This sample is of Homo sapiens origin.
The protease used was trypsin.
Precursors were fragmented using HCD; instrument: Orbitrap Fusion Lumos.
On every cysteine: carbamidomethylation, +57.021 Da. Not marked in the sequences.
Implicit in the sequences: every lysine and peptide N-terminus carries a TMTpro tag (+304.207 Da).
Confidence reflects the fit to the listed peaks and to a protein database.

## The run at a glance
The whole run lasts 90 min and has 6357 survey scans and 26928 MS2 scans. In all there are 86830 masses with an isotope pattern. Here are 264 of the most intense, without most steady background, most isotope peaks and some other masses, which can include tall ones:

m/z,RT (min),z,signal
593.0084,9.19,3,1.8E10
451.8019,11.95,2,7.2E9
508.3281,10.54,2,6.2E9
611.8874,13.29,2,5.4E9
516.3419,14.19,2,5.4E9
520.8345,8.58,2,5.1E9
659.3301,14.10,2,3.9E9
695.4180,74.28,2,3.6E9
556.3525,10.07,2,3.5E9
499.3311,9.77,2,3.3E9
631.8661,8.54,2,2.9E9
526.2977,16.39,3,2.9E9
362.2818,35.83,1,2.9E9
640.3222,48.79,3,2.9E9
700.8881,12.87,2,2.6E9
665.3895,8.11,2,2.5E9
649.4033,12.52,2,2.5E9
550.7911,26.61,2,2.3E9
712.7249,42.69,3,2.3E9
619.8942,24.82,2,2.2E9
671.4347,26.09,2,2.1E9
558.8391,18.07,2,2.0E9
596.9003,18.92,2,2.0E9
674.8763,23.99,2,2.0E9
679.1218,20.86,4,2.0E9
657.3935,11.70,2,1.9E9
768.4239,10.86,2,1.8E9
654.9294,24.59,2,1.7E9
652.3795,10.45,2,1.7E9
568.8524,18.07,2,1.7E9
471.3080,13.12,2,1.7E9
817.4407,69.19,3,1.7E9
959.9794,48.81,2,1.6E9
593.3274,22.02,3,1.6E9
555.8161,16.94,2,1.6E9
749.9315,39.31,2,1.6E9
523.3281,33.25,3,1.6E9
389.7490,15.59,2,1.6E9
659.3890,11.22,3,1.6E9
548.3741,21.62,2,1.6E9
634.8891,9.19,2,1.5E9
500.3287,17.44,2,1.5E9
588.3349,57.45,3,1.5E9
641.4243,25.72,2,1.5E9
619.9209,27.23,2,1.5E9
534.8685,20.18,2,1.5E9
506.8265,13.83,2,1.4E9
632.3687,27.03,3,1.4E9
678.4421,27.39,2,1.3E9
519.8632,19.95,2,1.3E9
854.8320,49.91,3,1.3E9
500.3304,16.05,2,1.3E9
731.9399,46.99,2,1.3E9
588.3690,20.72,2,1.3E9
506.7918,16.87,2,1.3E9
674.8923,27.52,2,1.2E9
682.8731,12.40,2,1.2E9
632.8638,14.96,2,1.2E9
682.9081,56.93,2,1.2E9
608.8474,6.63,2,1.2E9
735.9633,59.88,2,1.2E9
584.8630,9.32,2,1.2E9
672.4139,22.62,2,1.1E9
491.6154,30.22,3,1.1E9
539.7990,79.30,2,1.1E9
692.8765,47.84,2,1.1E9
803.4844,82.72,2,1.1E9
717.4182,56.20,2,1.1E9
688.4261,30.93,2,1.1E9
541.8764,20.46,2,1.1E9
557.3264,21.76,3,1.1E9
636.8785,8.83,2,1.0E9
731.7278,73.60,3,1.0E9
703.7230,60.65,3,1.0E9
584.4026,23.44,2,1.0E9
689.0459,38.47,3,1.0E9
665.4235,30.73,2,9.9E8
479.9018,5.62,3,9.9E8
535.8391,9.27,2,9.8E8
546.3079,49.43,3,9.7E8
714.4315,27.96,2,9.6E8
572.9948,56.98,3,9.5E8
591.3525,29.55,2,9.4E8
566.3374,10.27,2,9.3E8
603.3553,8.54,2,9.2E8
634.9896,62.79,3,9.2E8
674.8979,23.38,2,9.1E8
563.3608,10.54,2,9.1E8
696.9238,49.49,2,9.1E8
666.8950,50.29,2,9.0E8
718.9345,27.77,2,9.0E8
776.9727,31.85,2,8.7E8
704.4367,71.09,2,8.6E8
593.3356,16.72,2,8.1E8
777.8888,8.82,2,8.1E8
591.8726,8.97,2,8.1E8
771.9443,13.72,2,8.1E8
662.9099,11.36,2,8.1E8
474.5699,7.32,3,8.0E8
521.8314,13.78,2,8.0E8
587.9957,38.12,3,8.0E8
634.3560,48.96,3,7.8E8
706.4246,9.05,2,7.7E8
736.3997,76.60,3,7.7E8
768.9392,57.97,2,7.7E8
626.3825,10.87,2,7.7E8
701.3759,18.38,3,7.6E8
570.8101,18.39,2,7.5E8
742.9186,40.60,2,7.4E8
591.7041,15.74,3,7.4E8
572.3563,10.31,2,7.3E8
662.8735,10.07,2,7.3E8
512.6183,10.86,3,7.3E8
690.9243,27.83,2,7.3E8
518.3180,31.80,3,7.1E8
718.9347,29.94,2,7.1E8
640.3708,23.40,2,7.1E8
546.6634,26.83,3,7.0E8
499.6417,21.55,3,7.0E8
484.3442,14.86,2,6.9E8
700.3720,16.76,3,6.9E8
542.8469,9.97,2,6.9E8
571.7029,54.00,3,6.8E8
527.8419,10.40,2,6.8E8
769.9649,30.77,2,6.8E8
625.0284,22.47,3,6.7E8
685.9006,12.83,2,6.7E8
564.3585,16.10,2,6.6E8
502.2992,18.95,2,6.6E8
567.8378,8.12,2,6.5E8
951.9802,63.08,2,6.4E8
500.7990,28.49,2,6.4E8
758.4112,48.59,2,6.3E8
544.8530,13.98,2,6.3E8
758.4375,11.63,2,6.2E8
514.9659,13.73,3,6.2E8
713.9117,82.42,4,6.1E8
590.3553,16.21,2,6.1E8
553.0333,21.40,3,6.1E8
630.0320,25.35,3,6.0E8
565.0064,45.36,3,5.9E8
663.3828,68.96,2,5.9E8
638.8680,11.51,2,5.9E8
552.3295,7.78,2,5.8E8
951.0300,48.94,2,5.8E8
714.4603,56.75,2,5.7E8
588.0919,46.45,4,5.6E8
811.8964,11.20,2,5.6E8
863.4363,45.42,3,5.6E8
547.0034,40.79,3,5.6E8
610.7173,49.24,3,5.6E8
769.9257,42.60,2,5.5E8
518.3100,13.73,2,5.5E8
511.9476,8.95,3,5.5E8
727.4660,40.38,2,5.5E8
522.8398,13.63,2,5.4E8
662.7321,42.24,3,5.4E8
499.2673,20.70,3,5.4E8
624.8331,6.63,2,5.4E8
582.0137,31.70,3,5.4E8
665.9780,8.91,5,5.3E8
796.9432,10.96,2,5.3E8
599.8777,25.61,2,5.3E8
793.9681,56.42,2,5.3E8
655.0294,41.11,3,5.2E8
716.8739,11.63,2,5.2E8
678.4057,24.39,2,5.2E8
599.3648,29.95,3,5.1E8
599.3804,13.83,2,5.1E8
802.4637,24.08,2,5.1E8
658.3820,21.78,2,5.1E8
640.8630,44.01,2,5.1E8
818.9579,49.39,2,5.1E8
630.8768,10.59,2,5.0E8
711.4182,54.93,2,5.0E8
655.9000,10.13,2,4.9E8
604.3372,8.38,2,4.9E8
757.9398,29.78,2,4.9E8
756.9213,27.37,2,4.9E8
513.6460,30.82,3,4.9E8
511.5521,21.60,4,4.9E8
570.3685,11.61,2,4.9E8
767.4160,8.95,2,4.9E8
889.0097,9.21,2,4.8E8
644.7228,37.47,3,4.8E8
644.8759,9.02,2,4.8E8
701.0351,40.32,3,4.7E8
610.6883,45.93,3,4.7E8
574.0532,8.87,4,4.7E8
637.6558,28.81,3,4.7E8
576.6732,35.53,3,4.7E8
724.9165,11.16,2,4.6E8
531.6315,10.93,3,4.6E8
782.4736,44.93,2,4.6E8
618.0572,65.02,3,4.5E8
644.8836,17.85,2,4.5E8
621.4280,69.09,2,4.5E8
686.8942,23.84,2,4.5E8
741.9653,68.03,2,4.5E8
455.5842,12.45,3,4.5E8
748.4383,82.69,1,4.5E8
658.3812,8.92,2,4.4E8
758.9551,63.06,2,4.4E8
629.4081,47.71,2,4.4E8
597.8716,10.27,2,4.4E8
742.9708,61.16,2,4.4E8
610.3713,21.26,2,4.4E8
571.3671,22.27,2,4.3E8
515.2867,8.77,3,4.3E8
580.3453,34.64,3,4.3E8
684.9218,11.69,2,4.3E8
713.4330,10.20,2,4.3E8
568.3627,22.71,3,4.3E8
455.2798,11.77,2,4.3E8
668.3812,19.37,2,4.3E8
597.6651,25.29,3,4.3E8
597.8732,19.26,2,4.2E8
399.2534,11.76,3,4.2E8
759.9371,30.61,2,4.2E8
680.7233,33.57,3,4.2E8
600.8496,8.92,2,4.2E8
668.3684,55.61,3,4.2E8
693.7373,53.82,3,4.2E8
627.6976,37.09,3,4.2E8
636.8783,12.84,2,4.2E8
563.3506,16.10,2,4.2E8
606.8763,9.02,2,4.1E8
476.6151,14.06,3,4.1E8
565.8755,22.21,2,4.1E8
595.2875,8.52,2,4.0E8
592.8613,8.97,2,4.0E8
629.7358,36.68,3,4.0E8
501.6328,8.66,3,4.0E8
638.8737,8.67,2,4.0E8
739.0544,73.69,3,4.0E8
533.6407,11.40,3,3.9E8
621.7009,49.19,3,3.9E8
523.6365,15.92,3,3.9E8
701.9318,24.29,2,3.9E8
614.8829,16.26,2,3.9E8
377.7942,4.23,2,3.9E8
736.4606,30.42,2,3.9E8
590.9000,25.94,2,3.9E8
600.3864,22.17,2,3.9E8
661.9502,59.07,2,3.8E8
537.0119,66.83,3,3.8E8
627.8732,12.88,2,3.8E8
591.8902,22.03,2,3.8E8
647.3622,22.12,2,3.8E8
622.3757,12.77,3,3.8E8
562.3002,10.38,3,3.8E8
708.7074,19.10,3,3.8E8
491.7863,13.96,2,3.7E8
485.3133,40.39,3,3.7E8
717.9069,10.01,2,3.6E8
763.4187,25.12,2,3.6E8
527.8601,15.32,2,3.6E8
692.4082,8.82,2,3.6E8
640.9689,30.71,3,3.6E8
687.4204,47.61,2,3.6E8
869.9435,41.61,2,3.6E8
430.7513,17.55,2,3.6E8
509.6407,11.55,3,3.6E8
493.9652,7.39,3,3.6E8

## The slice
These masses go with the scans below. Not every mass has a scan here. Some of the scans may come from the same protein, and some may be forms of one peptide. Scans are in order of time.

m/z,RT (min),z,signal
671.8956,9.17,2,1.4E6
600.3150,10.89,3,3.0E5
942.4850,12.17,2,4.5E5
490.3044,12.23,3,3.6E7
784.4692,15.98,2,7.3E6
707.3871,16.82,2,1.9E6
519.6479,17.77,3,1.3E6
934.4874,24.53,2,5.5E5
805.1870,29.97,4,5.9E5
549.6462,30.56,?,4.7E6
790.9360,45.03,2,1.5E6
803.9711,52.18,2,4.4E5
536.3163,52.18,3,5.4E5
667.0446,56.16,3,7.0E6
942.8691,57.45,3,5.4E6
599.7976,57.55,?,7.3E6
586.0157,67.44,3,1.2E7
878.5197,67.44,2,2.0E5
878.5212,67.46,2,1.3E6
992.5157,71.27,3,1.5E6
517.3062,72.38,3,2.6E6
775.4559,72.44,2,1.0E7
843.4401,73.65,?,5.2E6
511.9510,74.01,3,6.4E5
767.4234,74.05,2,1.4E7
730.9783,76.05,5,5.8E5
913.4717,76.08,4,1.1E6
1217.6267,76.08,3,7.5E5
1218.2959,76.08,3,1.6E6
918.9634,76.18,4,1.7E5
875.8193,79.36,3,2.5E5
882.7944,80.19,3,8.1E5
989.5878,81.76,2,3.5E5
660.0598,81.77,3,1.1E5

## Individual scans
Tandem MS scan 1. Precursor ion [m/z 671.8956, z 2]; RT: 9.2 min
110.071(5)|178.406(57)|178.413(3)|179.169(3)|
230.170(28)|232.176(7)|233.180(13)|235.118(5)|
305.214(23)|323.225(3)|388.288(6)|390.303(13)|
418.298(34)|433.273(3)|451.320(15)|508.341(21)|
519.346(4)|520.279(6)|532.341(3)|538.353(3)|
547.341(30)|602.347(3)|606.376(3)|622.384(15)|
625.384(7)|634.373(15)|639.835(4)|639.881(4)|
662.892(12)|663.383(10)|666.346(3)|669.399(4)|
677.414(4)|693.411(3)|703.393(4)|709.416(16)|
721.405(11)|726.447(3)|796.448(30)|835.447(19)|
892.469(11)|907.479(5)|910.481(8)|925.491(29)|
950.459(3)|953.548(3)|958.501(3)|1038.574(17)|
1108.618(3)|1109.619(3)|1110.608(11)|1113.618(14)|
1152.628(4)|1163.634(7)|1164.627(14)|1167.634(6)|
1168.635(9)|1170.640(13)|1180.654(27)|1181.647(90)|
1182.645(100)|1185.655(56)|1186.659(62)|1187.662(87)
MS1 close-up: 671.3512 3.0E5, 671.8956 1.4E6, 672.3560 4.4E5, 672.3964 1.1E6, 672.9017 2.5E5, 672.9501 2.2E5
Best match: LESSNGK
Certainty: confident
What each peak is: 451.32 y1, 508.34 y2, 622.38 y3, 709.42 y4, 796.45 y5, 925.49 y6, 418.30 b1, 547.34 b2, 634.37 b3, 721.41 b4, 835.45 b5, 892.47 b6, 907.48 y6-H2O, 703.39 b4-H2O, 390.30 a1, 519.35 a2, 606.38 a3, 693.41 a4, 662.89 parent-H2O^2, 663.38 parent-NH3^2, 305.21 tag ion

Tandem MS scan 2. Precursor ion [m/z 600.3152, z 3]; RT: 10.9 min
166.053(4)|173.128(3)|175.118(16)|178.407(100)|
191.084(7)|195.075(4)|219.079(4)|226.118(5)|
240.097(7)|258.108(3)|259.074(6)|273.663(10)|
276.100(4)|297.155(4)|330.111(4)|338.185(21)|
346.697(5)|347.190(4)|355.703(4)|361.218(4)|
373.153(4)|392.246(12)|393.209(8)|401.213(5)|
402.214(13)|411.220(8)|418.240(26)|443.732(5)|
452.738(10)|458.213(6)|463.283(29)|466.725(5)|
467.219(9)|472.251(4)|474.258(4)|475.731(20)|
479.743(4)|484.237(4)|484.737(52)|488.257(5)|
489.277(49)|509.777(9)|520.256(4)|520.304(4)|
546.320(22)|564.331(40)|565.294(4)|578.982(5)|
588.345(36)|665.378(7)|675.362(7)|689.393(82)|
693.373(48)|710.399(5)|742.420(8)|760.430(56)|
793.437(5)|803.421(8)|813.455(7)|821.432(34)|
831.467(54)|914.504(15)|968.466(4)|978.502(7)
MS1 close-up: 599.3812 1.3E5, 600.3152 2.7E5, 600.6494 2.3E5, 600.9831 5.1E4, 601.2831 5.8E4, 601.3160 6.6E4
Best match: SATEQM[Oxidation]AATVAGSVR
Certainty: confident
What each peak is: 175.12 y1, 361.22 y3, 418.24 y4, 489.28 y5, 588.35 y6, 689.39 y7, 760.43 y8, 831.47 y9, 978.50 y10, 392.25 b1, 463.28 b2, 564.33 b3, 693.37 b4, 821.43 b5, 968.47 b6, 401.21 y4-NH3, 472.25 y5-NH3, 742.42 y8-H2O, 813.46 y9-H2O, 914.50 y10-CH4SO, 546.32 b3-H2O, 675.36 b4-H2O, 803.42 b5-H2O, 665.38 a4, 793.44 a5, 578.98 parent-CH4SO^3, 191.08 int(M[Oxidation]A-CO), 219.08 int(M[Oxidation]A), 240.10 int(EQ-H2O), 258.11 int(EQ), 276.10 int(QM[Oxidation])

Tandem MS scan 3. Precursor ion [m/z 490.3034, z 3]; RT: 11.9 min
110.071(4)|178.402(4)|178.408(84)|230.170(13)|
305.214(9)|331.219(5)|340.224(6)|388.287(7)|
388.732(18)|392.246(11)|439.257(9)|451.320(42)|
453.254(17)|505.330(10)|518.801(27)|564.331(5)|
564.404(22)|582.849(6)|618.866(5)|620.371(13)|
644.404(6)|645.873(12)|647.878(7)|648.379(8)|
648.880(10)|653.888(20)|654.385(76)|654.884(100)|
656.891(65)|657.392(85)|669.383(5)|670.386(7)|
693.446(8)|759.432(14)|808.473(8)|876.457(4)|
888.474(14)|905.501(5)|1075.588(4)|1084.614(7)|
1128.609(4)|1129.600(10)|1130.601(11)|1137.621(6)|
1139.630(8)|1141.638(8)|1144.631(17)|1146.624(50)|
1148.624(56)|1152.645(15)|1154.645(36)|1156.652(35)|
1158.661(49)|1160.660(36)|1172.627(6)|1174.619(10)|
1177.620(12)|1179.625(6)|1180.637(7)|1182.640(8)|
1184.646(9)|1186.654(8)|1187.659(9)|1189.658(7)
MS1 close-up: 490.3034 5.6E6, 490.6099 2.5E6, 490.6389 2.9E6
Best match: SIRDEIK
Certainty: fairly confident
What each peak is: 451.32 y1, 564.40 y2, 693.45 y3, 808.47 y4, 392.25 b1, 505.33 b2, 331.22 b3^2, 388.73 b4^2, 905.50 b5, 453.25 b5^2, 644.40 b3-NH3, 759.43 b4-NH3, 888.47 b5-NH3, 305.21 tag ion

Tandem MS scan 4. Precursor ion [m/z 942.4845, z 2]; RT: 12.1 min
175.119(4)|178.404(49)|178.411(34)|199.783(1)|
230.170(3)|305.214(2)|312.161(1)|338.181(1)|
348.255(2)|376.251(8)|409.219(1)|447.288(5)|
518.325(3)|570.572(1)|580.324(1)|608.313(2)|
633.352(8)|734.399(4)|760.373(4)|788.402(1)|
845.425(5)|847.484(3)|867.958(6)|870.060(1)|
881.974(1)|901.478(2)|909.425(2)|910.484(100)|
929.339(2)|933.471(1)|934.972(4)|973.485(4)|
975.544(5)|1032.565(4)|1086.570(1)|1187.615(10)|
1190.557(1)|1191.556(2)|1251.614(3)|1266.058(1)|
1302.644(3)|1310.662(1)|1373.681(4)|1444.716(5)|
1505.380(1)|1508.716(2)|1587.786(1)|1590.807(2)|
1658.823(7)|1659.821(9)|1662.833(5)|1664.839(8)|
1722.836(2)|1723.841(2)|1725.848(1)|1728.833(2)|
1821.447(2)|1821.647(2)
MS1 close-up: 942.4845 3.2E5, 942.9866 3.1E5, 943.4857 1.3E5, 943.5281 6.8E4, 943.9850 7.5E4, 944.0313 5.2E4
Best match: AAADTLQGPM[Oxidation]QAAYR
Certainty: confident
What each peak is: 175.12 y1, 338.18 y2, 409.22 y3, 608.31 y5, 909.43 y8, 1251.61 y11, 1508.72 y14, 376.25 b1, 447.29 b2, 518.33 b3, 633.35 b4, 734.40 b5, 847.48 b6, 975.54 b7, 1032.57 b8, 788.40 y7-CH4SO, 845.43 y8-CH4SO, 973.49 y9-CH4SO, 1086.57 y10-CH4SO, 1187.62 y11-CH4SO, 1302.64 y12-CH4SO, 1373.68 y13-CH4SO, 1444.72 y14-CH4SO, 348.26 a1, 910.48 parent-CH4SO^2, 933.47 parent-H2O^2, 305.21 tag ion

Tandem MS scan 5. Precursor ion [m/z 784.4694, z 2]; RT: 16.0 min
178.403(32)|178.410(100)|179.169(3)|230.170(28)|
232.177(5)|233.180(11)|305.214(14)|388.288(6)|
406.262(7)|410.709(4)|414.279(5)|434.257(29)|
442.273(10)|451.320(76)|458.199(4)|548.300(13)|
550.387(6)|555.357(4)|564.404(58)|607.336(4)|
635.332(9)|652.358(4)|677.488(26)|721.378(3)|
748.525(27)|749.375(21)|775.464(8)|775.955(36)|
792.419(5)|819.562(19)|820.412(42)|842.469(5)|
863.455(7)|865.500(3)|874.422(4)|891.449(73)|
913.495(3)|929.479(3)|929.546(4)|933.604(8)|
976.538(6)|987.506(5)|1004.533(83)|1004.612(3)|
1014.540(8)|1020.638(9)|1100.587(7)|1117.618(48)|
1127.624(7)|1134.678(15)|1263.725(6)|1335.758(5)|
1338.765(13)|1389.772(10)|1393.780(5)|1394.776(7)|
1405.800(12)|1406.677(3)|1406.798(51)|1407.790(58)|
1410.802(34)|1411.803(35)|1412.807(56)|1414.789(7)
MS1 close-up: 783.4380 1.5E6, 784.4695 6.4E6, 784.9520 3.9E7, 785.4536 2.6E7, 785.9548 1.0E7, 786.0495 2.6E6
Best match: ENSNAAIIK
Certainty: confident
What each peak is: 451.32 y1, 564.40 y2, 677.49 y3, 748.53 y4, 819.56 y5, 933.60 y6, 1020.64 y7, 1134.68 y8, 434.26 b1, 548.30 b2, 635.33 b3, 749.38 b4, 820.41 b5, 891.45 b6, 1004.53 b7, 1117.62 b8, 874.42 b6-NH3, 987.51 b7-NH3, 1100.59 b8-NH3, 406.26 a1, 607.34 a3, 721.38 a4, 792.42 a5, 863.46 a6, 976.54 a7, 775.46 parent-H2O^2, 775.96 parent-NH3^2, 305.21 tag ion

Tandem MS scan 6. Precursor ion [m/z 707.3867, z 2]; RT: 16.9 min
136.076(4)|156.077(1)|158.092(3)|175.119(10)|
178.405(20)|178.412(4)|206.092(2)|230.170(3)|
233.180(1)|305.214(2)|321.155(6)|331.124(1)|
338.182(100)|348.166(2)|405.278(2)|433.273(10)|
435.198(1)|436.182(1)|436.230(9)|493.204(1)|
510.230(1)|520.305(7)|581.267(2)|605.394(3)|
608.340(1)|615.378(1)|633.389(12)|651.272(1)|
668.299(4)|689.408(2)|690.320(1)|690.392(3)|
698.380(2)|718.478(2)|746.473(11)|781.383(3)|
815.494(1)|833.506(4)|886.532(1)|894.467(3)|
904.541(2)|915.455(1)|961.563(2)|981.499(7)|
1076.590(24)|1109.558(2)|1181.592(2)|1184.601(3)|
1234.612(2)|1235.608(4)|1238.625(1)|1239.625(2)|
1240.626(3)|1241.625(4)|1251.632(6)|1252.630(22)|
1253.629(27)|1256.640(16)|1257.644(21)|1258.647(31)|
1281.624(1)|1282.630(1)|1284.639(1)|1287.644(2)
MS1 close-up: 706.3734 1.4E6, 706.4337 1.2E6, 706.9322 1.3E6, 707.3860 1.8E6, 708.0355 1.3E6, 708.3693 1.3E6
Best match: QSLISAGDYR
Certainty: confident
What each peak is: 175.12 y1, 338.18 y2, 510.23 y4, 581.27 y5, 668.30 y6, 781.38 y7, 894.47 y8, 981.50 y9, 433.27 b1, 520.31 b2, 633.39 b3, 746.47 b4, 833.51 b5, 904.54 b6, 961.56 b7, 1076.59 b8, 158.09 y1-NH3, 321.16 y2-NH3, 435.20 y3-H2O, 436.18 y3-NH3, 493.20 y4-NH3, 651.27 y6-NH3, 615.38 b3-H2O, 815.49 b5-H2O, 886.53 b6-H2O, 405.28 a1, 605.39 a3, 718.48 a4, 698.38 parent-H2O^2, 331.12 int(SAGD), 136.08 imm. Y, 305.21 tag ion

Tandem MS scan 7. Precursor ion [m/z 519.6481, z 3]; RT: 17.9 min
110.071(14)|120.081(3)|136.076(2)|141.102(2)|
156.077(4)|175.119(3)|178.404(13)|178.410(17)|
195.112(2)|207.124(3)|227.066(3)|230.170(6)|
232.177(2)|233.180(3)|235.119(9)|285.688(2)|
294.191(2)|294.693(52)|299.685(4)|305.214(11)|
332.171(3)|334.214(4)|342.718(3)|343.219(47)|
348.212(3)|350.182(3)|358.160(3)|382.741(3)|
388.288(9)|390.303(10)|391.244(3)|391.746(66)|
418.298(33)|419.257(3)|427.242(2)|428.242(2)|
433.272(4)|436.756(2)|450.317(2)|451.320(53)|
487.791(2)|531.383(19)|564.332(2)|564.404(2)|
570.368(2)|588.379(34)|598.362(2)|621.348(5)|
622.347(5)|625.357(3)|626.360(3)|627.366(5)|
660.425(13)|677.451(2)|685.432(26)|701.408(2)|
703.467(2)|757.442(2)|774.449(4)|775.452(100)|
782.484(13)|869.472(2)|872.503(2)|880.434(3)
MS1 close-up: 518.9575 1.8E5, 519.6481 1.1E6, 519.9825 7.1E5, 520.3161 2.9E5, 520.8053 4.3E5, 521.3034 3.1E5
Best match: IIEDPPHK
Certainty: confident
What each peak is: 451.32 y1, 588.38 y2, 294.69 y2^2, 685.43 y3, 343.22 y3^2, 782.48 y4, 391.75 y4^2, 418.30 b1, 531.38 b2, 660.43 b3, 775.45 b4, 872.50 b5, 570.37 y2-H2O, 757.44 b4-H2O, 390.30 a1, 195.11 int(PP), 207.12 int(PH-CO), 235.12 int(PH), 332.17 int(PPH), 358.16 int(IED), 110.07 imm. H, 305.21 tag ion

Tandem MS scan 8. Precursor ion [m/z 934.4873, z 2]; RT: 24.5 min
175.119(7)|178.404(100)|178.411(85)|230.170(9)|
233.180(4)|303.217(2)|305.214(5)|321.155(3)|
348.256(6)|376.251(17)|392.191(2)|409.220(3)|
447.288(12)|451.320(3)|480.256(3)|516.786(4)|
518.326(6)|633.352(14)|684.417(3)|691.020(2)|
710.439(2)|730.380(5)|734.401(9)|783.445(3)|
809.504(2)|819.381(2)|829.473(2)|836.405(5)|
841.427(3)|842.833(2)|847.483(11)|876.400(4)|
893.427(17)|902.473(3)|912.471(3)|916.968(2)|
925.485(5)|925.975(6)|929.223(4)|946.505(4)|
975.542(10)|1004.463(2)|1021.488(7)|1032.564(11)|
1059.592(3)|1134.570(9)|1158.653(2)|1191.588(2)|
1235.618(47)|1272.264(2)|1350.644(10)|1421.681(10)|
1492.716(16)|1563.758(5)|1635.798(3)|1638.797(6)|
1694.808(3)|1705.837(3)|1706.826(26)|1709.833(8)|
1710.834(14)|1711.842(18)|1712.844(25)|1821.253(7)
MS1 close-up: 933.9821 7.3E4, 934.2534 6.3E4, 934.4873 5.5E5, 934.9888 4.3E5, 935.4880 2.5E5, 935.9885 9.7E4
Against scan 4, the neutral mass is about 15.99 Da lighter. The peaks in common include that scan's b3, b4, b5, b6, b7, b8, y1 and y3. Moved by the same mass: that scan's y8 to 893.43, y11 to 1235.62, y14 to 1492.72.
Best match: AAADTLQGPMQAAYR
Certainty: confident
What each peak is: 175.12 y1, 409.22 y3, 480.26 y4, 836.41 y7, 893.43 y8, 1021.49 y9, 1134.57 y10, 1235.62 y11, 1350.64 y12, 1421.68 y13, 1492.72 y14, 376.25 b1, 447.29 b2, 518.33 b3, 633.35 b4, 734.40 b5, 847.48 b6, 975.54 b7, 1032.56 b8, 321.16 y2-NH3, 392.19 y3-NH3, 819.38 y7-NH3, 876.40 y8-NH3, 1004.46 y9-NH3, 829.47 b6-H2O, 348.26 a1, 925.49 parent-H2O^2, 925.98 parent-NH3^2, 305.21 tag ion

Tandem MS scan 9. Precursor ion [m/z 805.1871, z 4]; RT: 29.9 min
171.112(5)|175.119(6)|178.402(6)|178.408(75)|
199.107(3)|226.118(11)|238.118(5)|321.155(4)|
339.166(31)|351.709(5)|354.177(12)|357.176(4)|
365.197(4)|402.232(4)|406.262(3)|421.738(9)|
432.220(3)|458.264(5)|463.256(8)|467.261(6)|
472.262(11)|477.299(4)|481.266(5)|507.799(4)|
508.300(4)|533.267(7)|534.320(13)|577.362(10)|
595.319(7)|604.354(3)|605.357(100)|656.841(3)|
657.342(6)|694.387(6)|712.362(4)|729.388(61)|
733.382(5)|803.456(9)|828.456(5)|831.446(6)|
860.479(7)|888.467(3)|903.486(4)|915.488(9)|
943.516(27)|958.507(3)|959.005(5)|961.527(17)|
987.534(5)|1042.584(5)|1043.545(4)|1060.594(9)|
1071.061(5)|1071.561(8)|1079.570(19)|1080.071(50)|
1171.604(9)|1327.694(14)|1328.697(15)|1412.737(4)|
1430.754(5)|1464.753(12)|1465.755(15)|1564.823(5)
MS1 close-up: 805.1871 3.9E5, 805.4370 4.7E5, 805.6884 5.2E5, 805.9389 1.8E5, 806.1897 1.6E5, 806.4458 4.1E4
Best match: TAGAPTGTVPQQLQVHGVQQSVPVTQER
Certainty: confident
What each peak is: 175.12 y1, 432.22 y3, 533.27 y4, 729.39 y6, 365.20 y6^2, 828.46 y7, 915.49 y8, 1043.55 y9, 1171.60 y10, 1327.69 y12, 1464.75 y13, 1079.57 y19^2, 406.26 b1, 477.30 b2, 534.32 b3, 605.36 b4, 803.46 b6, 860.48 b7, 961.53 b8, 1060.59 b9, 712.36 y6-NH3, 958.51 y17-NH3^2, 1071.06 y19-NH3^2, 943.52 b8-H2O, 1042.58 b9-H2O, 577.36 a4, 171.11 int(PT-CO), 199.11 int(PT), 226.12 int(PQ), 354.18 int(PQQ), 357.18 int(PTGT), 467.26 int(PQQL), 595.32 int(PQQLQ), 694.39 int(PQQLQV), 959.01 y17-NH3^2 13C, 1071.56 y19-NH3^2 13C, 1328.70 y12 13C, 1465.76 y13 13C

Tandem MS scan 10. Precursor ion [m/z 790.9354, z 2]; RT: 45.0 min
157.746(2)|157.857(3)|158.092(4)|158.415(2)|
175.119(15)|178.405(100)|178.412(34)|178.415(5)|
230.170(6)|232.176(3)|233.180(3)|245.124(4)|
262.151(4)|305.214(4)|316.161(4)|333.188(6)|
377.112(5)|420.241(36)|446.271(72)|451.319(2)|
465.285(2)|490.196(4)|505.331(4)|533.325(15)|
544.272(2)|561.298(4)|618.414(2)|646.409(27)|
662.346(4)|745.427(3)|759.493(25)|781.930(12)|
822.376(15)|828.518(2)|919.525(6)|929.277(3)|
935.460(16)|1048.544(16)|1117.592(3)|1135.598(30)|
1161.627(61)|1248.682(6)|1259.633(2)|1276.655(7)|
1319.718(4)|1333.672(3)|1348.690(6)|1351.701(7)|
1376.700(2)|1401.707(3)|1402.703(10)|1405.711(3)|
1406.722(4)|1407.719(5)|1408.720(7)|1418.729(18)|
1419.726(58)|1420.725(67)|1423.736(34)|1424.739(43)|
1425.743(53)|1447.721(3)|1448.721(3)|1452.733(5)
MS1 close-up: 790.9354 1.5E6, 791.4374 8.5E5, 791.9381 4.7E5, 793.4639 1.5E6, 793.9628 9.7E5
Best match: DILLCTDIASR
Certainty: confident
What each peak is: 175.12 y1, 262.15 y2, 333.19 y3, 446.27 y4, 561.30 y5, 662.35 y6, 822.38 y7, 935.46 y8, 1048.54 y9, 1161.63 y10, 420.24 b1, 533.33 b2, 646.41 b3, 759.49 b4, 919.53 b5, 1135.60 b7, 1248.68 b8, 1319.72 b9, 158.09 y1-NH3, 245.12 y2-NH3, 316.16 y3-NH3, 544.27 y5-NH3, 1117.59 b7-H2O, 505.33 a2, 618.41 a3, 781.93 parent-H2O^2, 377.11 int(CTD), 490.20 int(LCTD), 305.21 tag ion

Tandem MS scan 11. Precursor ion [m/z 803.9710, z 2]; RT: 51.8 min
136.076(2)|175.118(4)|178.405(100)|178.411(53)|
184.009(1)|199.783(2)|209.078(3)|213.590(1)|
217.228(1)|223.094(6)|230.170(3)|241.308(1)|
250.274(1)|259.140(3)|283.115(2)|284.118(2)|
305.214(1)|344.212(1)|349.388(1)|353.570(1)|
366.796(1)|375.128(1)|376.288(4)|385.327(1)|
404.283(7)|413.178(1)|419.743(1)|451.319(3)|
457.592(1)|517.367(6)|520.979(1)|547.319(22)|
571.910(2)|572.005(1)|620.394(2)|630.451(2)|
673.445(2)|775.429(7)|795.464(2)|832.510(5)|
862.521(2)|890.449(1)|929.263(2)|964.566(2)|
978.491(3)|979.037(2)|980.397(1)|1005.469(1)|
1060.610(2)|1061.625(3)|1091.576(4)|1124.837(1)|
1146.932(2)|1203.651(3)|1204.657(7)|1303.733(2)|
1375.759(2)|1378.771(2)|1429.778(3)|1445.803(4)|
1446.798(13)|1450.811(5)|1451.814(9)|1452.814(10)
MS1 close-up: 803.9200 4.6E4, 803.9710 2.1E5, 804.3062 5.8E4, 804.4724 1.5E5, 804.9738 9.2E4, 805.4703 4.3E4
Best match: VIISDIDGTITR
Certainty: confident
What each peak is: 175.12 y1, 547.32 y5, 775.43 y7, 890.45 y8, 1203.65 y11, 404.28 b1, 517.37 b2, 630.45 b3, 832.51 b5, 1060.61 b7, 259.14 y2-NH3, 376.29 a1, 795.46 parent-NH3^2, 305.21 tag ion

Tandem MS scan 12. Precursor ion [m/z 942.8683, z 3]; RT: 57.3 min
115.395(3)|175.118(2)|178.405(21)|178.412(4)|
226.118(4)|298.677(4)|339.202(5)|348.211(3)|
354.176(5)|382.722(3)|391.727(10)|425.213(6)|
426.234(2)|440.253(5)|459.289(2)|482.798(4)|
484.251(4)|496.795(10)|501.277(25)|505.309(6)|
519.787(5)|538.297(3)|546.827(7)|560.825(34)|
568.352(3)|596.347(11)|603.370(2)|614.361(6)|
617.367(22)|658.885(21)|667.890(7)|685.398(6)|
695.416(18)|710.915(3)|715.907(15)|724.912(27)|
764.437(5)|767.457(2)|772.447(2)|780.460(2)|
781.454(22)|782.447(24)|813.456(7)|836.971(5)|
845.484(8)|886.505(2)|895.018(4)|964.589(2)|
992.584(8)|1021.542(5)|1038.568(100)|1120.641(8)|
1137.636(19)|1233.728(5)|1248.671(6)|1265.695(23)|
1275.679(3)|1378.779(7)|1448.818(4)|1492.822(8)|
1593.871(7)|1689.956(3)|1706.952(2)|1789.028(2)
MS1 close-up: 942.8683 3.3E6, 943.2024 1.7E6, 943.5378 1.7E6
Best match: PGHVSPLQLTNIQVPQQALPTQR
Certainty: confident
What each peak is: 175.12 y1, 501.28 y4, 614.36 y5, 685.40 y6, 813.46 y7, 1038.57 y9, 519.79 y9^2, 1137.64 y10, 1265.70 y11, 1378.78 y12, 1492.82 y13, 1593.87 y14, 1706.95 y15, 459.29 b2, 596.35 b3, 298.68 b3^2, 695.42 b4, 348.21 b4^2, 782.45 b5, 391.73 b5^2, 440.25 b6^2, 992.58 b7, 496.80 b7^2, 1120.64 b8, 560.83 b8^2, 1233.73 b9, 617.37 b9^2, 667.89 b10^2, 1448.82 b11, 724.91 b11^2, 781.45 b12^2, 1689.96 b13, 845.48 b13^2, 1789.03 b14, 895.02 b14^2, 484.25 y4-NH3, 1021.54 y9-NH3, 1248.67 y11-NH3, 339.20 b4-H2O^2, 764.44 b5-H2O, 382.72 b5-H2O^2, 658.89 b10-H2O^2, 715.91 b11-H2O^2, 772.45 b12-H2O^2, 836.97 b13-NH3^2, 886.51 b14-NH3^2, 568.35 a3, 964.59 a7, 226.12 int(PQ), 354.18 int(PQQ), 425.21 int(PQQA), 426.23 int(SPLQ), 538.30 int(PQQAL)

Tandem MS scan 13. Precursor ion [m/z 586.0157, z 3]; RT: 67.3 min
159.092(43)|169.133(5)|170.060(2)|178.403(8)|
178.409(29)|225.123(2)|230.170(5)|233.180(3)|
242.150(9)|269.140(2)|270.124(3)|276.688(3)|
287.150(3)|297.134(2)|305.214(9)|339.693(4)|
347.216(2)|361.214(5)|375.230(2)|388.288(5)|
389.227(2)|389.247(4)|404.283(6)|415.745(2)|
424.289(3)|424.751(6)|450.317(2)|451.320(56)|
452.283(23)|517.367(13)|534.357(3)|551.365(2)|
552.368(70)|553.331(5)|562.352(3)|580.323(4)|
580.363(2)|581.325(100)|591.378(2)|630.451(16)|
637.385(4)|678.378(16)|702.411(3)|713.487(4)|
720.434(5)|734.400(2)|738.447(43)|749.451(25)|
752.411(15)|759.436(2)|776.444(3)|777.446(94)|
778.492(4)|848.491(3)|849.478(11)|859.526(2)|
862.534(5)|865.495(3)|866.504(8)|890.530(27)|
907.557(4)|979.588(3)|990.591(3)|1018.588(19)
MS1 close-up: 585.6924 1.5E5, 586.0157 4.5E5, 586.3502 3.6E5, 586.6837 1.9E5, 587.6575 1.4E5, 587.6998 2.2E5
Best match: FEPVLQWTK
Certainty: confident
What each peak is: 451.32 y1, 552.37 y2, 276.69 y2^2, 738.45 y3, 866.50 y4, 979.59 y5, 452.28 b1, 581.33 b2, 678.38 b3, 777.45 b4, 890.53 b5, 1018.59 b6, 534.36 y2-H2O, 720.43 y3-H2O, 361.21 y3-NH3^2, 848.49 y4-H2O, 849.48 y4-NH3, 424.75 y4-H2O^2, 759.44 b4-H2O, 424.29 a1, 553.33 a2, 749.45 a4, 862.53 a5, 990.59 a6, 242.15 int(LQ), 159.09 imm. W, 305.21 tag ion

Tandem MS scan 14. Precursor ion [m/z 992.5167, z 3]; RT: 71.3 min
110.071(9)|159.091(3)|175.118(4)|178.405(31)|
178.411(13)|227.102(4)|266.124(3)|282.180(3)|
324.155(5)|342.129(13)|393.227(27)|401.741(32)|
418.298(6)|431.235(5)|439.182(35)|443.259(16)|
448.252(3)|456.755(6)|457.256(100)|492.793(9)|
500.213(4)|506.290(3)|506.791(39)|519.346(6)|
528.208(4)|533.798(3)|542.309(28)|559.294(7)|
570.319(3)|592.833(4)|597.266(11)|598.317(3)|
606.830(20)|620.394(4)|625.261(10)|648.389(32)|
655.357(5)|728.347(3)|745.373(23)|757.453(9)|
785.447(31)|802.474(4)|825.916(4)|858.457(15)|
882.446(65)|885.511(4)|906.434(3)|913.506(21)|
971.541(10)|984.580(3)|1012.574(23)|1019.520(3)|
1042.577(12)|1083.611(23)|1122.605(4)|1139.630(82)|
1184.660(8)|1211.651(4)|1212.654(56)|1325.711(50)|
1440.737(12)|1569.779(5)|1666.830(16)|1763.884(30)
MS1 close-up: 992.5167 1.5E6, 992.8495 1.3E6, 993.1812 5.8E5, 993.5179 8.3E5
Best match: LTEHQVAEPPEDWPALIWQQQR
Certainty: confident
What each peak is: 175.12 y1, 431.24 y3, 559.29 y4, 745.37 y5, 858.46 y6, 971.54 y7, 1042.58 y8, 1139.63 y9, 570.32 y9^2, 1325.71 y10, 1440.74 y11, 1569.78 y12, 1666.83 y13, 1763.88 y14, 882.45 y14^2, 418.30 b1, 519.35 b2, 648.39 b3, 785.45 b4, 393.23 b4^2, 913.51 b5, 457.26 b5^2, 1012.57 b6, 506.79 b6^2, 1083.61 b7, 542.31 b7^2, 1212.65 b8, 606.83 b8^2, 655.36 b9^2, 825.92 b12^2, 728.35 y5-NH3, 1122.61 y9-NH3, 448.25 b5-H2O^2, 533.80 b7-NH3^2, 598.32 b8-NH3^2, 620.39 a3, 757.45 a4, 885.51 a5, 984.58 a6, 1184.66 a8, 227.10 int(EP), 266.12 int(HQ), 282.18 int(PAL), 324.16 int(EPP), 342.13 int(PED), 439.18 int(PPED), 528.21 int(PEDW), 625.26 int(PPEDW), 110.07 imm. H, 159.09 imm. W

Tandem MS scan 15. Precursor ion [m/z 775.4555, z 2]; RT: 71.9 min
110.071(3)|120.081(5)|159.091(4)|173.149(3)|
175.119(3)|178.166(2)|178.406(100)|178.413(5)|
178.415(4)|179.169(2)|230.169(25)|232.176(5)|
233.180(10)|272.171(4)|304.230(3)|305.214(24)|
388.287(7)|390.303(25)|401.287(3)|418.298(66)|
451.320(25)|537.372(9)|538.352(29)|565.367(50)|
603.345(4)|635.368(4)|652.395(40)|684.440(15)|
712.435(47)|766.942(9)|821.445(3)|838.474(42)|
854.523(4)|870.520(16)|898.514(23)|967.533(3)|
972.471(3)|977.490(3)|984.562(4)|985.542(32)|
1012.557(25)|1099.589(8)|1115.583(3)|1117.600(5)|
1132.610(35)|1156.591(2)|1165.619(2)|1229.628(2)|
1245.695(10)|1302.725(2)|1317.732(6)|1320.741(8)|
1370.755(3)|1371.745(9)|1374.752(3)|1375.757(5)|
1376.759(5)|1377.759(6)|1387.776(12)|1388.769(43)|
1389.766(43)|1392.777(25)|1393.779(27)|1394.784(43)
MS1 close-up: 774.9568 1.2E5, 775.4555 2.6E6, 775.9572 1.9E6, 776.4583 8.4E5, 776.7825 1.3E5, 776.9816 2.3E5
Best match: LFFWNSK
Certainty: confident
What each peak is: 451.32 y1, 538.35 y2, 652.40 y3, 838.47 y4, 985.54 y5, 1132.61 y6, 418.30 b1, 565.37 b2, 712.44 b3, 898.51 b4, 1012.56 b5, 1099.59 b6, 635.37 y3-NH3, 821.45 y4-NH3, 967.53 y5-H2O, 1115.58 y6-NH3, 390.30 a1, 537.37 a2, 684.44 a3, 870.52 a4, 984.56 a5, 766.94 parent-NH3^2, 120.08 imm. F, 159.09 imm. W, 305.21 tag ion

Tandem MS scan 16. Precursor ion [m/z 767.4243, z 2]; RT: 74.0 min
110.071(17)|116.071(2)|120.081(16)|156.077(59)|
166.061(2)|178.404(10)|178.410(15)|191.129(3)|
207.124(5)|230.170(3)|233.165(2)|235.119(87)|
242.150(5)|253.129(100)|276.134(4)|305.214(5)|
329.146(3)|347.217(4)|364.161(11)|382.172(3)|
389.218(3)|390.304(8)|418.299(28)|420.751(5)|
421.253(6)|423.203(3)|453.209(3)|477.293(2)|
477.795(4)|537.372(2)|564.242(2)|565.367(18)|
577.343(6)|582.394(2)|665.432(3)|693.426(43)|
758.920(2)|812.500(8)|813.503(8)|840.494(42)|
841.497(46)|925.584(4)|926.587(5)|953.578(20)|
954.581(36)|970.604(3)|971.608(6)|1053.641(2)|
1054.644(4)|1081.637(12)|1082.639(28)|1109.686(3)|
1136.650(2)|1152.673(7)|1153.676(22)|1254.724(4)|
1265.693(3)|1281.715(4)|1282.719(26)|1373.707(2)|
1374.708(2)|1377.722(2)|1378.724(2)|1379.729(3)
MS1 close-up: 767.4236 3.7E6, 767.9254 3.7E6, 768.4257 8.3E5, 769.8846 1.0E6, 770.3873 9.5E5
Best match: LFQFLQAEPH
Certainty: confident
What each peak is: 156.08 y1, 253.13 y2, 382.17 y3, 453.21 y4, 418.30 b1, 565.37 b2, 693.43 b3, 840.49 b4, 953.58 b5, 1081.64 b6, 1152.67 b7, 1281.72 b8, 235.12 y2-H2O, 364.16 y3-H2O, 564.24 y5-NH3, 390.30 a1, 537.37 a2, 665.43 a3, 812.50 a4, 925.58 a5, 1053.64 a6, 242.15 int(LQ), 276.13 int(FQ), 329.15 int(QAE), 389.22 int(QFL), 423.20 int(FQF), 110.07 imm. H, 120.08 imm. F, 305.21 tag ion, 813.50 a4 13C

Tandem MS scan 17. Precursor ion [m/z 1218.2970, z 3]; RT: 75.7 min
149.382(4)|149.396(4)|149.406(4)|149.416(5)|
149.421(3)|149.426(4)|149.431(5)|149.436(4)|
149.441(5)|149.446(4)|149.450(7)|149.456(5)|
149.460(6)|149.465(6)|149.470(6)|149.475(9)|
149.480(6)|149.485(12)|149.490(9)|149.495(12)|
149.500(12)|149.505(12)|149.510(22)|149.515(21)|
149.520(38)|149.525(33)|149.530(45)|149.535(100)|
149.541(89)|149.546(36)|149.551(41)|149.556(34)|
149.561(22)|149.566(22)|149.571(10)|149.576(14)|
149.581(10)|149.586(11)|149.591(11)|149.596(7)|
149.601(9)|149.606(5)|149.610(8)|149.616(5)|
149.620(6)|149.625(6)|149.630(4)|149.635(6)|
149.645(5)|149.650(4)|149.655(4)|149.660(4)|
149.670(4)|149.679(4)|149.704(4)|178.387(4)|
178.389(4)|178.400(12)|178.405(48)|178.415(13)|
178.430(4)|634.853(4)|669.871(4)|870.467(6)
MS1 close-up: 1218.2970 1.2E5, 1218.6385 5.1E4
Best match: HNTPSLLEAALTQEASTPDSQVWPTAPDITR with an M+2 precursor
Certainty: tentative
What each peak is: 870.47 y8, 669.87 b10^2

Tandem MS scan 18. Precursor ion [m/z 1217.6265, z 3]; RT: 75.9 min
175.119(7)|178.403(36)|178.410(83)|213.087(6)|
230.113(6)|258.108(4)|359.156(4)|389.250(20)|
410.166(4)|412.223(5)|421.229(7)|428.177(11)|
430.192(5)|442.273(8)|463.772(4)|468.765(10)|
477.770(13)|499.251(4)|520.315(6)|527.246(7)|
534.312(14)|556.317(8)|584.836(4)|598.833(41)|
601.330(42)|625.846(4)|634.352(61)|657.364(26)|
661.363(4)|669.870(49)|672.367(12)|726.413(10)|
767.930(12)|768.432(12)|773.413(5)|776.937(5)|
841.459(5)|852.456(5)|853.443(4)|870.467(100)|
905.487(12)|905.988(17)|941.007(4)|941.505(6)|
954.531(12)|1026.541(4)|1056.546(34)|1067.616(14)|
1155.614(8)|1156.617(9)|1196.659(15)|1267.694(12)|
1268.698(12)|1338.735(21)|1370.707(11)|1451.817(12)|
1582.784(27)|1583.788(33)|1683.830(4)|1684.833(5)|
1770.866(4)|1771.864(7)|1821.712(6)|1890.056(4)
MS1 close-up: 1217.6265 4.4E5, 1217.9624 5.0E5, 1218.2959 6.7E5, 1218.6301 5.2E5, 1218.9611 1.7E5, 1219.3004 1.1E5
Best match: HNTPSLLEAALTQEASTPDSQVWPTAPDITR
Certainty: confident
What each peak is: 175.12 y1, 389.25 y3, 601.33 y5, 672.37 y6, 773.41 y7, 870.47 y8, 1056.55 y9, 1155.61 y10, 1370.71 y12, 1582.78 y14, 1683.83 y15, 1770.87 y16, 442.27 b1, 556.32 b2, 657.36 b3, 421.23 b5^2, 954.53 b6, 477.77 b6^2, 1067.62 b7, 534.31 b7^2, 1196.66 b8, 598.83 b8^2, 1267.69 b9, 634.35 b9^2, 1338.74 b10, 669.87 b10^2, 1451.82 b11, 726.41 b11^2, 776.94 b12^2, 905.49 b14^2, 941.01 b15^2, 852.46 y8-H2O, 853.44 y8-NH3, 412.22 b5-H2O^2, 468.77 b6-H2O^2, 661.36 b10-NH3^2, 767.93 b12-H2O^2, 1026.54 b17-NH3^2, 213.09 int(PD), 230.11 int(TQ), 258.11 int(QE), 359.16 int(TQE), 428.18 int(PDSQ), 430.19 int(TQEA), 527.25 int(PDSQV), 768.43 b12-H2O^2 13C, 905.99 b14^2 13C, 941.51 b15^2 13C, 1156.62 y10 13C, 1268.70 b9 13C, 1583.79 y14 13C, 1684.83 y15 13C, 1771.86 y16 13C

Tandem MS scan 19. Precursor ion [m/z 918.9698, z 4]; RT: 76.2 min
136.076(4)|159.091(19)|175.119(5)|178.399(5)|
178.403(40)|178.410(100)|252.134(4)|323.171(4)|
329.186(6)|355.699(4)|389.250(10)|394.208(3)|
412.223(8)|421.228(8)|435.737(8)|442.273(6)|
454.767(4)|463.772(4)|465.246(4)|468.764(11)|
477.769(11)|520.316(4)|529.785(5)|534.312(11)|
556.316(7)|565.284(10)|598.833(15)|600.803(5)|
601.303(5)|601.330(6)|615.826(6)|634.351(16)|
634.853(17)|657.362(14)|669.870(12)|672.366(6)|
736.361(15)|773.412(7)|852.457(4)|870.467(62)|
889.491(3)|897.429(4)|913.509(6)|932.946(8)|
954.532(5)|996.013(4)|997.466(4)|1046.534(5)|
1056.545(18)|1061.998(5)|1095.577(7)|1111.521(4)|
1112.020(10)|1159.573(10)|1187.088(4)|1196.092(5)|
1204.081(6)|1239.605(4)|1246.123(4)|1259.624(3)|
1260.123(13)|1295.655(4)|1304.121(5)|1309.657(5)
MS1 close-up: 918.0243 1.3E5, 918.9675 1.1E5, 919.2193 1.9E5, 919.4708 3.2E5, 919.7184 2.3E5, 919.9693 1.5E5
Relative to scan 18, the neutral mass is about 21.99 Da heavier. Shared peaks include scan 18's b10^2, y1, y3, y5, y6, y7, y8 and y9.
Best match: HNTPSLLEAALTQEASTPDSQVWPTAPDITR, carrying a sodium ion in place of a proton (+21.982 Da) at an undetermined site
Certainty: fairly confident
What each peak is: 175.12 y1, 389.25 y3, 601.33 y5, 672.37 y6, 773.41 y7, 870.47 y8, 435.74 y8^2, 1056.55 y9, 1111.52 y20^2, 442.27 b1, 556.32 b2, 657.36 b3, 329.19 b3^2, 421.23 b5^2, 954.53 b6, 477.77 b6^2, 534.31 b7^2, 598.83 b8^2, 634.35 b9^2, 669.87 b10^2, 1259.62 b21^2, 852.46 y8-H2O, 412.22 b5-H2O^2, 468.76 b6-H2O^2, 1187.09 b20-NH3^2, 159.09 imm. W, 634.85 b9^2 13C, 1112.02 y20^2 13C

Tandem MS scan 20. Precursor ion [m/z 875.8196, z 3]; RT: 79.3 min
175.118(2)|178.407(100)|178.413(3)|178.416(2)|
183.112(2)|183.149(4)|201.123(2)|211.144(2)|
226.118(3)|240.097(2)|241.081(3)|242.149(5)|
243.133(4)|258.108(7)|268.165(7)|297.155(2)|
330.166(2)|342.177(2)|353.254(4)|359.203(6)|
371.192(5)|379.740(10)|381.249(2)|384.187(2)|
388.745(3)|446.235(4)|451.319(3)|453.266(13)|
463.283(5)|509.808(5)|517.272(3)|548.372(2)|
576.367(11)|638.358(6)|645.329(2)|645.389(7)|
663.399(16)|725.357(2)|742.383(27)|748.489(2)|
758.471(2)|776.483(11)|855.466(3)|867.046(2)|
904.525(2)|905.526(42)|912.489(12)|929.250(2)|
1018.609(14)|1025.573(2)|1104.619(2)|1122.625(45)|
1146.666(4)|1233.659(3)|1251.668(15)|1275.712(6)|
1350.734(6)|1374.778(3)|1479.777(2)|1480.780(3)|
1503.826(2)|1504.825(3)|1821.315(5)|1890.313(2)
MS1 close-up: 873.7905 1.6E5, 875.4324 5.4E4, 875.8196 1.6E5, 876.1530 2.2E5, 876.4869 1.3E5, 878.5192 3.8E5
Best match: SALSLELQEVEPLGLPQASPSR
Certainty: confident
What each peak is: 175.12 y1, 359.20 y3, 446.24 y4, 517.27 y5, 645.33 y6, 742.38 y7, 855.47 y8, 912.49 y9, 1025.57 y10, 1122.63 y11, 1251.67 y12, 1350.73 y13, 1479.78 y14, 463.28 b2, 576.37 b3, 663.40 b4, 776.48 b5, 905.53 b6, 1018.61 b7, 1146.67 b8, 1275.71 b9, 1374.78 b10, 1503.83 b11, 342.18 y3-NH3, 725.36 y7-NH3, 1104.62 y11-H2O, 1233.66 y12-H2O, 645.39 b4-H2O, 758.47 b5-H2O, 548.37 a3, 748.49 a5, 183.11 int(LS-H2O), 183.15 int(PL-CO), 201.12 int(LS), 211.14 int(PL), 226.12 int(PQ), 240.10 int(QE-H2O), 242.15 int(LQ), 243.13 int(LE), 258.11 int(QE), 268.17 int(PLG), 297.16 int(PQA), 330.17 int(SLE), 371.19 int(ELQ), 381.25 int(PLGL), 384.19 int(PQAS), 1480.78 y14 13C, 1504.83 b11 13C

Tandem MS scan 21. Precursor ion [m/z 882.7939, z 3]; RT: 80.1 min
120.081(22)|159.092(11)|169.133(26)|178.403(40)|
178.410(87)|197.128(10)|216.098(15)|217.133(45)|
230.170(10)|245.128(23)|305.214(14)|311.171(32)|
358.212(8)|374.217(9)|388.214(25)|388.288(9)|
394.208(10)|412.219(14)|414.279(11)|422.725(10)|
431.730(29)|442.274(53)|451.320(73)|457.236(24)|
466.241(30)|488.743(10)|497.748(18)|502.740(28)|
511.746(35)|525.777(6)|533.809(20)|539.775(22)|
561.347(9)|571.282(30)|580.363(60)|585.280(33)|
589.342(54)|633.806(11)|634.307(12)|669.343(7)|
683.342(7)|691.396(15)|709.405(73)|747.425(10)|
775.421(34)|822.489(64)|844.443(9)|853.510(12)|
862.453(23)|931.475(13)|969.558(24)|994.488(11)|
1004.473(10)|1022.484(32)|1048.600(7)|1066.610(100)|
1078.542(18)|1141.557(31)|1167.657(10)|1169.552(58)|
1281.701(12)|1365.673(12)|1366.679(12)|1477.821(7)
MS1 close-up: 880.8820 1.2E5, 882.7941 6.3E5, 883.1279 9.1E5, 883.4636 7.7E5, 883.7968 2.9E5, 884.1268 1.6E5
Best match: HFWSCFPVNTPFLEEK
Certainty: confident
What each peak is: 451.32 y1, 580.36 y2, 709.41 y3, 822.49 y4, 969.56 y5, 1066.61 y6, 533.81 y6^2, 1167.66 y7, 1281.70 y8, 1477.82 y10, 442.27 b1, 589.34 b2, 775.42 b3, 388.21 b3^2, 862.45 b4, 431.73 b4^2, 1022.48 b5, 511.75 b5^2, 1169.55 b6, 585.28 b6^2, 633.81 b7^2, 1365.67 b8, 683.34 b8^2, 691.40 y3-H2O, 1048.60 y6-H2O, 844.44 b4-H2O, 422.73 b4-H2O^2, 1004.47 b5-H2O, 502.74 b5-H2O^2, 414.28 a1, 561.35 a2, 747.43 a3, 994.49 a5, 1141.56 a6, 169.13 int(PV-CO), 197.13 int(PV), 216.10 int(NT), 217.13 int(FP-CO), 245.13 int(FP), 311.17 int(PVN), 358.21 int(PFL), 412.22 int(PVNT), 120.08 imm. F, 159.09 imm. W, 305.21 tag ion, 634.31 b7^2 13C, 1366.68 b8 13C

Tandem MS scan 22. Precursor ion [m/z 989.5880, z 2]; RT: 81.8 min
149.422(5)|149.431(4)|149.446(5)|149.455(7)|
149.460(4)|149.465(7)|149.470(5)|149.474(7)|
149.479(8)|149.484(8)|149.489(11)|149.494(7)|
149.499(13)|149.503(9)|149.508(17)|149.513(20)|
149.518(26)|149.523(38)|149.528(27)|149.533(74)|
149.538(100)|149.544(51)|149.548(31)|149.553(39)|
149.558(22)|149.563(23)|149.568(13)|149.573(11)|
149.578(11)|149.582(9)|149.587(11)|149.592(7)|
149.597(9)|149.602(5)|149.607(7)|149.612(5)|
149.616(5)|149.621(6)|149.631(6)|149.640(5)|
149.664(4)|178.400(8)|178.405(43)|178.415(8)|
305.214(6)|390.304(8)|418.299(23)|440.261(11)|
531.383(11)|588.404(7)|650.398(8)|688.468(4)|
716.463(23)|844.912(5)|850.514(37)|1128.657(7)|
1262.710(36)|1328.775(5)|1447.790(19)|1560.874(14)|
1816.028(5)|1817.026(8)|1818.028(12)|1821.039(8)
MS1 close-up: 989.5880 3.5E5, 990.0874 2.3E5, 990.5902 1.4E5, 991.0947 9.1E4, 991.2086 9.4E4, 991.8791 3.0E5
Best match: LLGQPSLDSLPIPAPR
Certainty: fairly confident
What each peak is: 440.26 y4, 650.40 y6, 850.51 y8, 1262.71 y12, 1447.79 y14, 1560.87 y15, 418.30 b1, 531.38 b2, 588.40 b3, 716.46 b4, 1128.66 b8, 1328.78 b10, 390.30 a1, 688.47 a4, 305.21 tag ion

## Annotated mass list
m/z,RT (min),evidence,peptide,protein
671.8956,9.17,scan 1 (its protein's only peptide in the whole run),LESSNGK,LUC7L (rests on one peptide)
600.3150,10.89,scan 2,SATEQM[Oxidation]AATVAGSVR,EDC4
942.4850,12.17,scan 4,AAADTLQGPM[Oxidation]QAAYR,EDC4
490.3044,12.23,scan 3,SIRDEIK,EDC4
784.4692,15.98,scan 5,ENSNAAIIK,GTF2H1
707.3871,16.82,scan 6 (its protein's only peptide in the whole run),QSLISAGDYR,SMARCA1 (rests on one peptide)
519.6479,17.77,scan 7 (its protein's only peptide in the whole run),IIEDPPHK,TCERG1L (rests on one peptide)
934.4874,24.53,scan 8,AAADTLQGPMQAAYR,EDC4
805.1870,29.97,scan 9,TAGAPTGTVPQQLQVHGVQQSVPVTQER,RFX1
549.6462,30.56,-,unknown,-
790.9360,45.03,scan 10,DILLCTDIASR,DDX28
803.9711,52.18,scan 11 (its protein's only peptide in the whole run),VIISDIDGTITR,LPIN1 (rests on one peptide)
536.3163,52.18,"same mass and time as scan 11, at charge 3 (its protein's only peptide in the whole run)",VIISDIDGTITR,LPIN1 (rests on one peptide)
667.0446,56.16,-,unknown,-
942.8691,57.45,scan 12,PGHVSPLQLTNIQVPQQALPTQR,RFX1
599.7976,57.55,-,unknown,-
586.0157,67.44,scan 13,FEPVLQWTK,RFX1
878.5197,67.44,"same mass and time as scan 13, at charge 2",FEPVLQWTK,RFX1
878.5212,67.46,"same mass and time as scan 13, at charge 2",FEPVLQWTK,RFX1
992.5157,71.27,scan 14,LTEHQVAEPPEDWPALIWQQQR,EDC4
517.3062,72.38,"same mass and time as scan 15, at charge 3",LFFWNSK,ACO1
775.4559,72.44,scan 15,LFFWNSK,ACO1
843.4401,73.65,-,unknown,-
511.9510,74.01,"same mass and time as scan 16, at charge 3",LFQFLQAEPH,EDC4
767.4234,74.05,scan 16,LFQFLQAEPH,EDC4
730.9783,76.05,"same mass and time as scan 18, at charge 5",HNTPSLLEAALTQEASTPDSQVWPTAPDITR,EDC4
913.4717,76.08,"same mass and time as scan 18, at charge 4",HNTPSLLEAALTQEASTPDSQVWPTAPDITR,EDC4
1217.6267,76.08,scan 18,HNTPSLLEAALTQEASTPDSQVWPTAPDITR,EDC4
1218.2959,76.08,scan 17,HNTPSLLEAALTQEASTPDSQVWPTAPDITR with an M+2 precursor (uncertain),"EDC4, if the peptide is right"
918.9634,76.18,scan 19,"HNTPSLLEAALTQEASTPDSQVWPTAPDITR and a sodium ion in place of a proton (+21.982 Da), position not fixed by the fragments",EDC4
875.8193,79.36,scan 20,SALSLELQEVEPLGLPQASPSR,EDC4
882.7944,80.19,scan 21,HFWSCFPVNTPFLEEK,GTF2H1
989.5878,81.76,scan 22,LLGQPSLDSLPIPAPR,DDX28
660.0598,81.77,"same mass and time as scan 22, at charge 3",LLGQPSLDSLPIPAPR,DDX28

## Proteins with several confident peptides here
- Scans 2, 3, 4, 8, 14, 16, 18, 19 and 20: 7 peptides of Enhancer of mRNA-decapping protein 4 (EDC4, Q6P2E9). These scans cover residues 705-726, 805-835, 938-959, 1042-1048, 1101-1115, 1183-1197 and 1369-1378 of its 1401 residues. Scan 17 may belong here too.
- Scans 5 and 21: 2 peptides of General transcription factor IIH subunit 1 (GTF2H1, P32780). These scans cover residues 297-305 and 474-489 of its 548 residues.
- Scans 9, 12 and 13: 3 peptides of MHC class II regulatory factor RFX1 (RFX1, P22670). These scans cover residues 155-177, 220-247 and 673-681 of its 979 residues.
- Scans 10 and 22: 2 peptides of Probable ATP-dependent RNA helicase DDX28 (DDX28, Q9NUL7). These scans cover residues 190-205 and 449-459 of its 540 residues.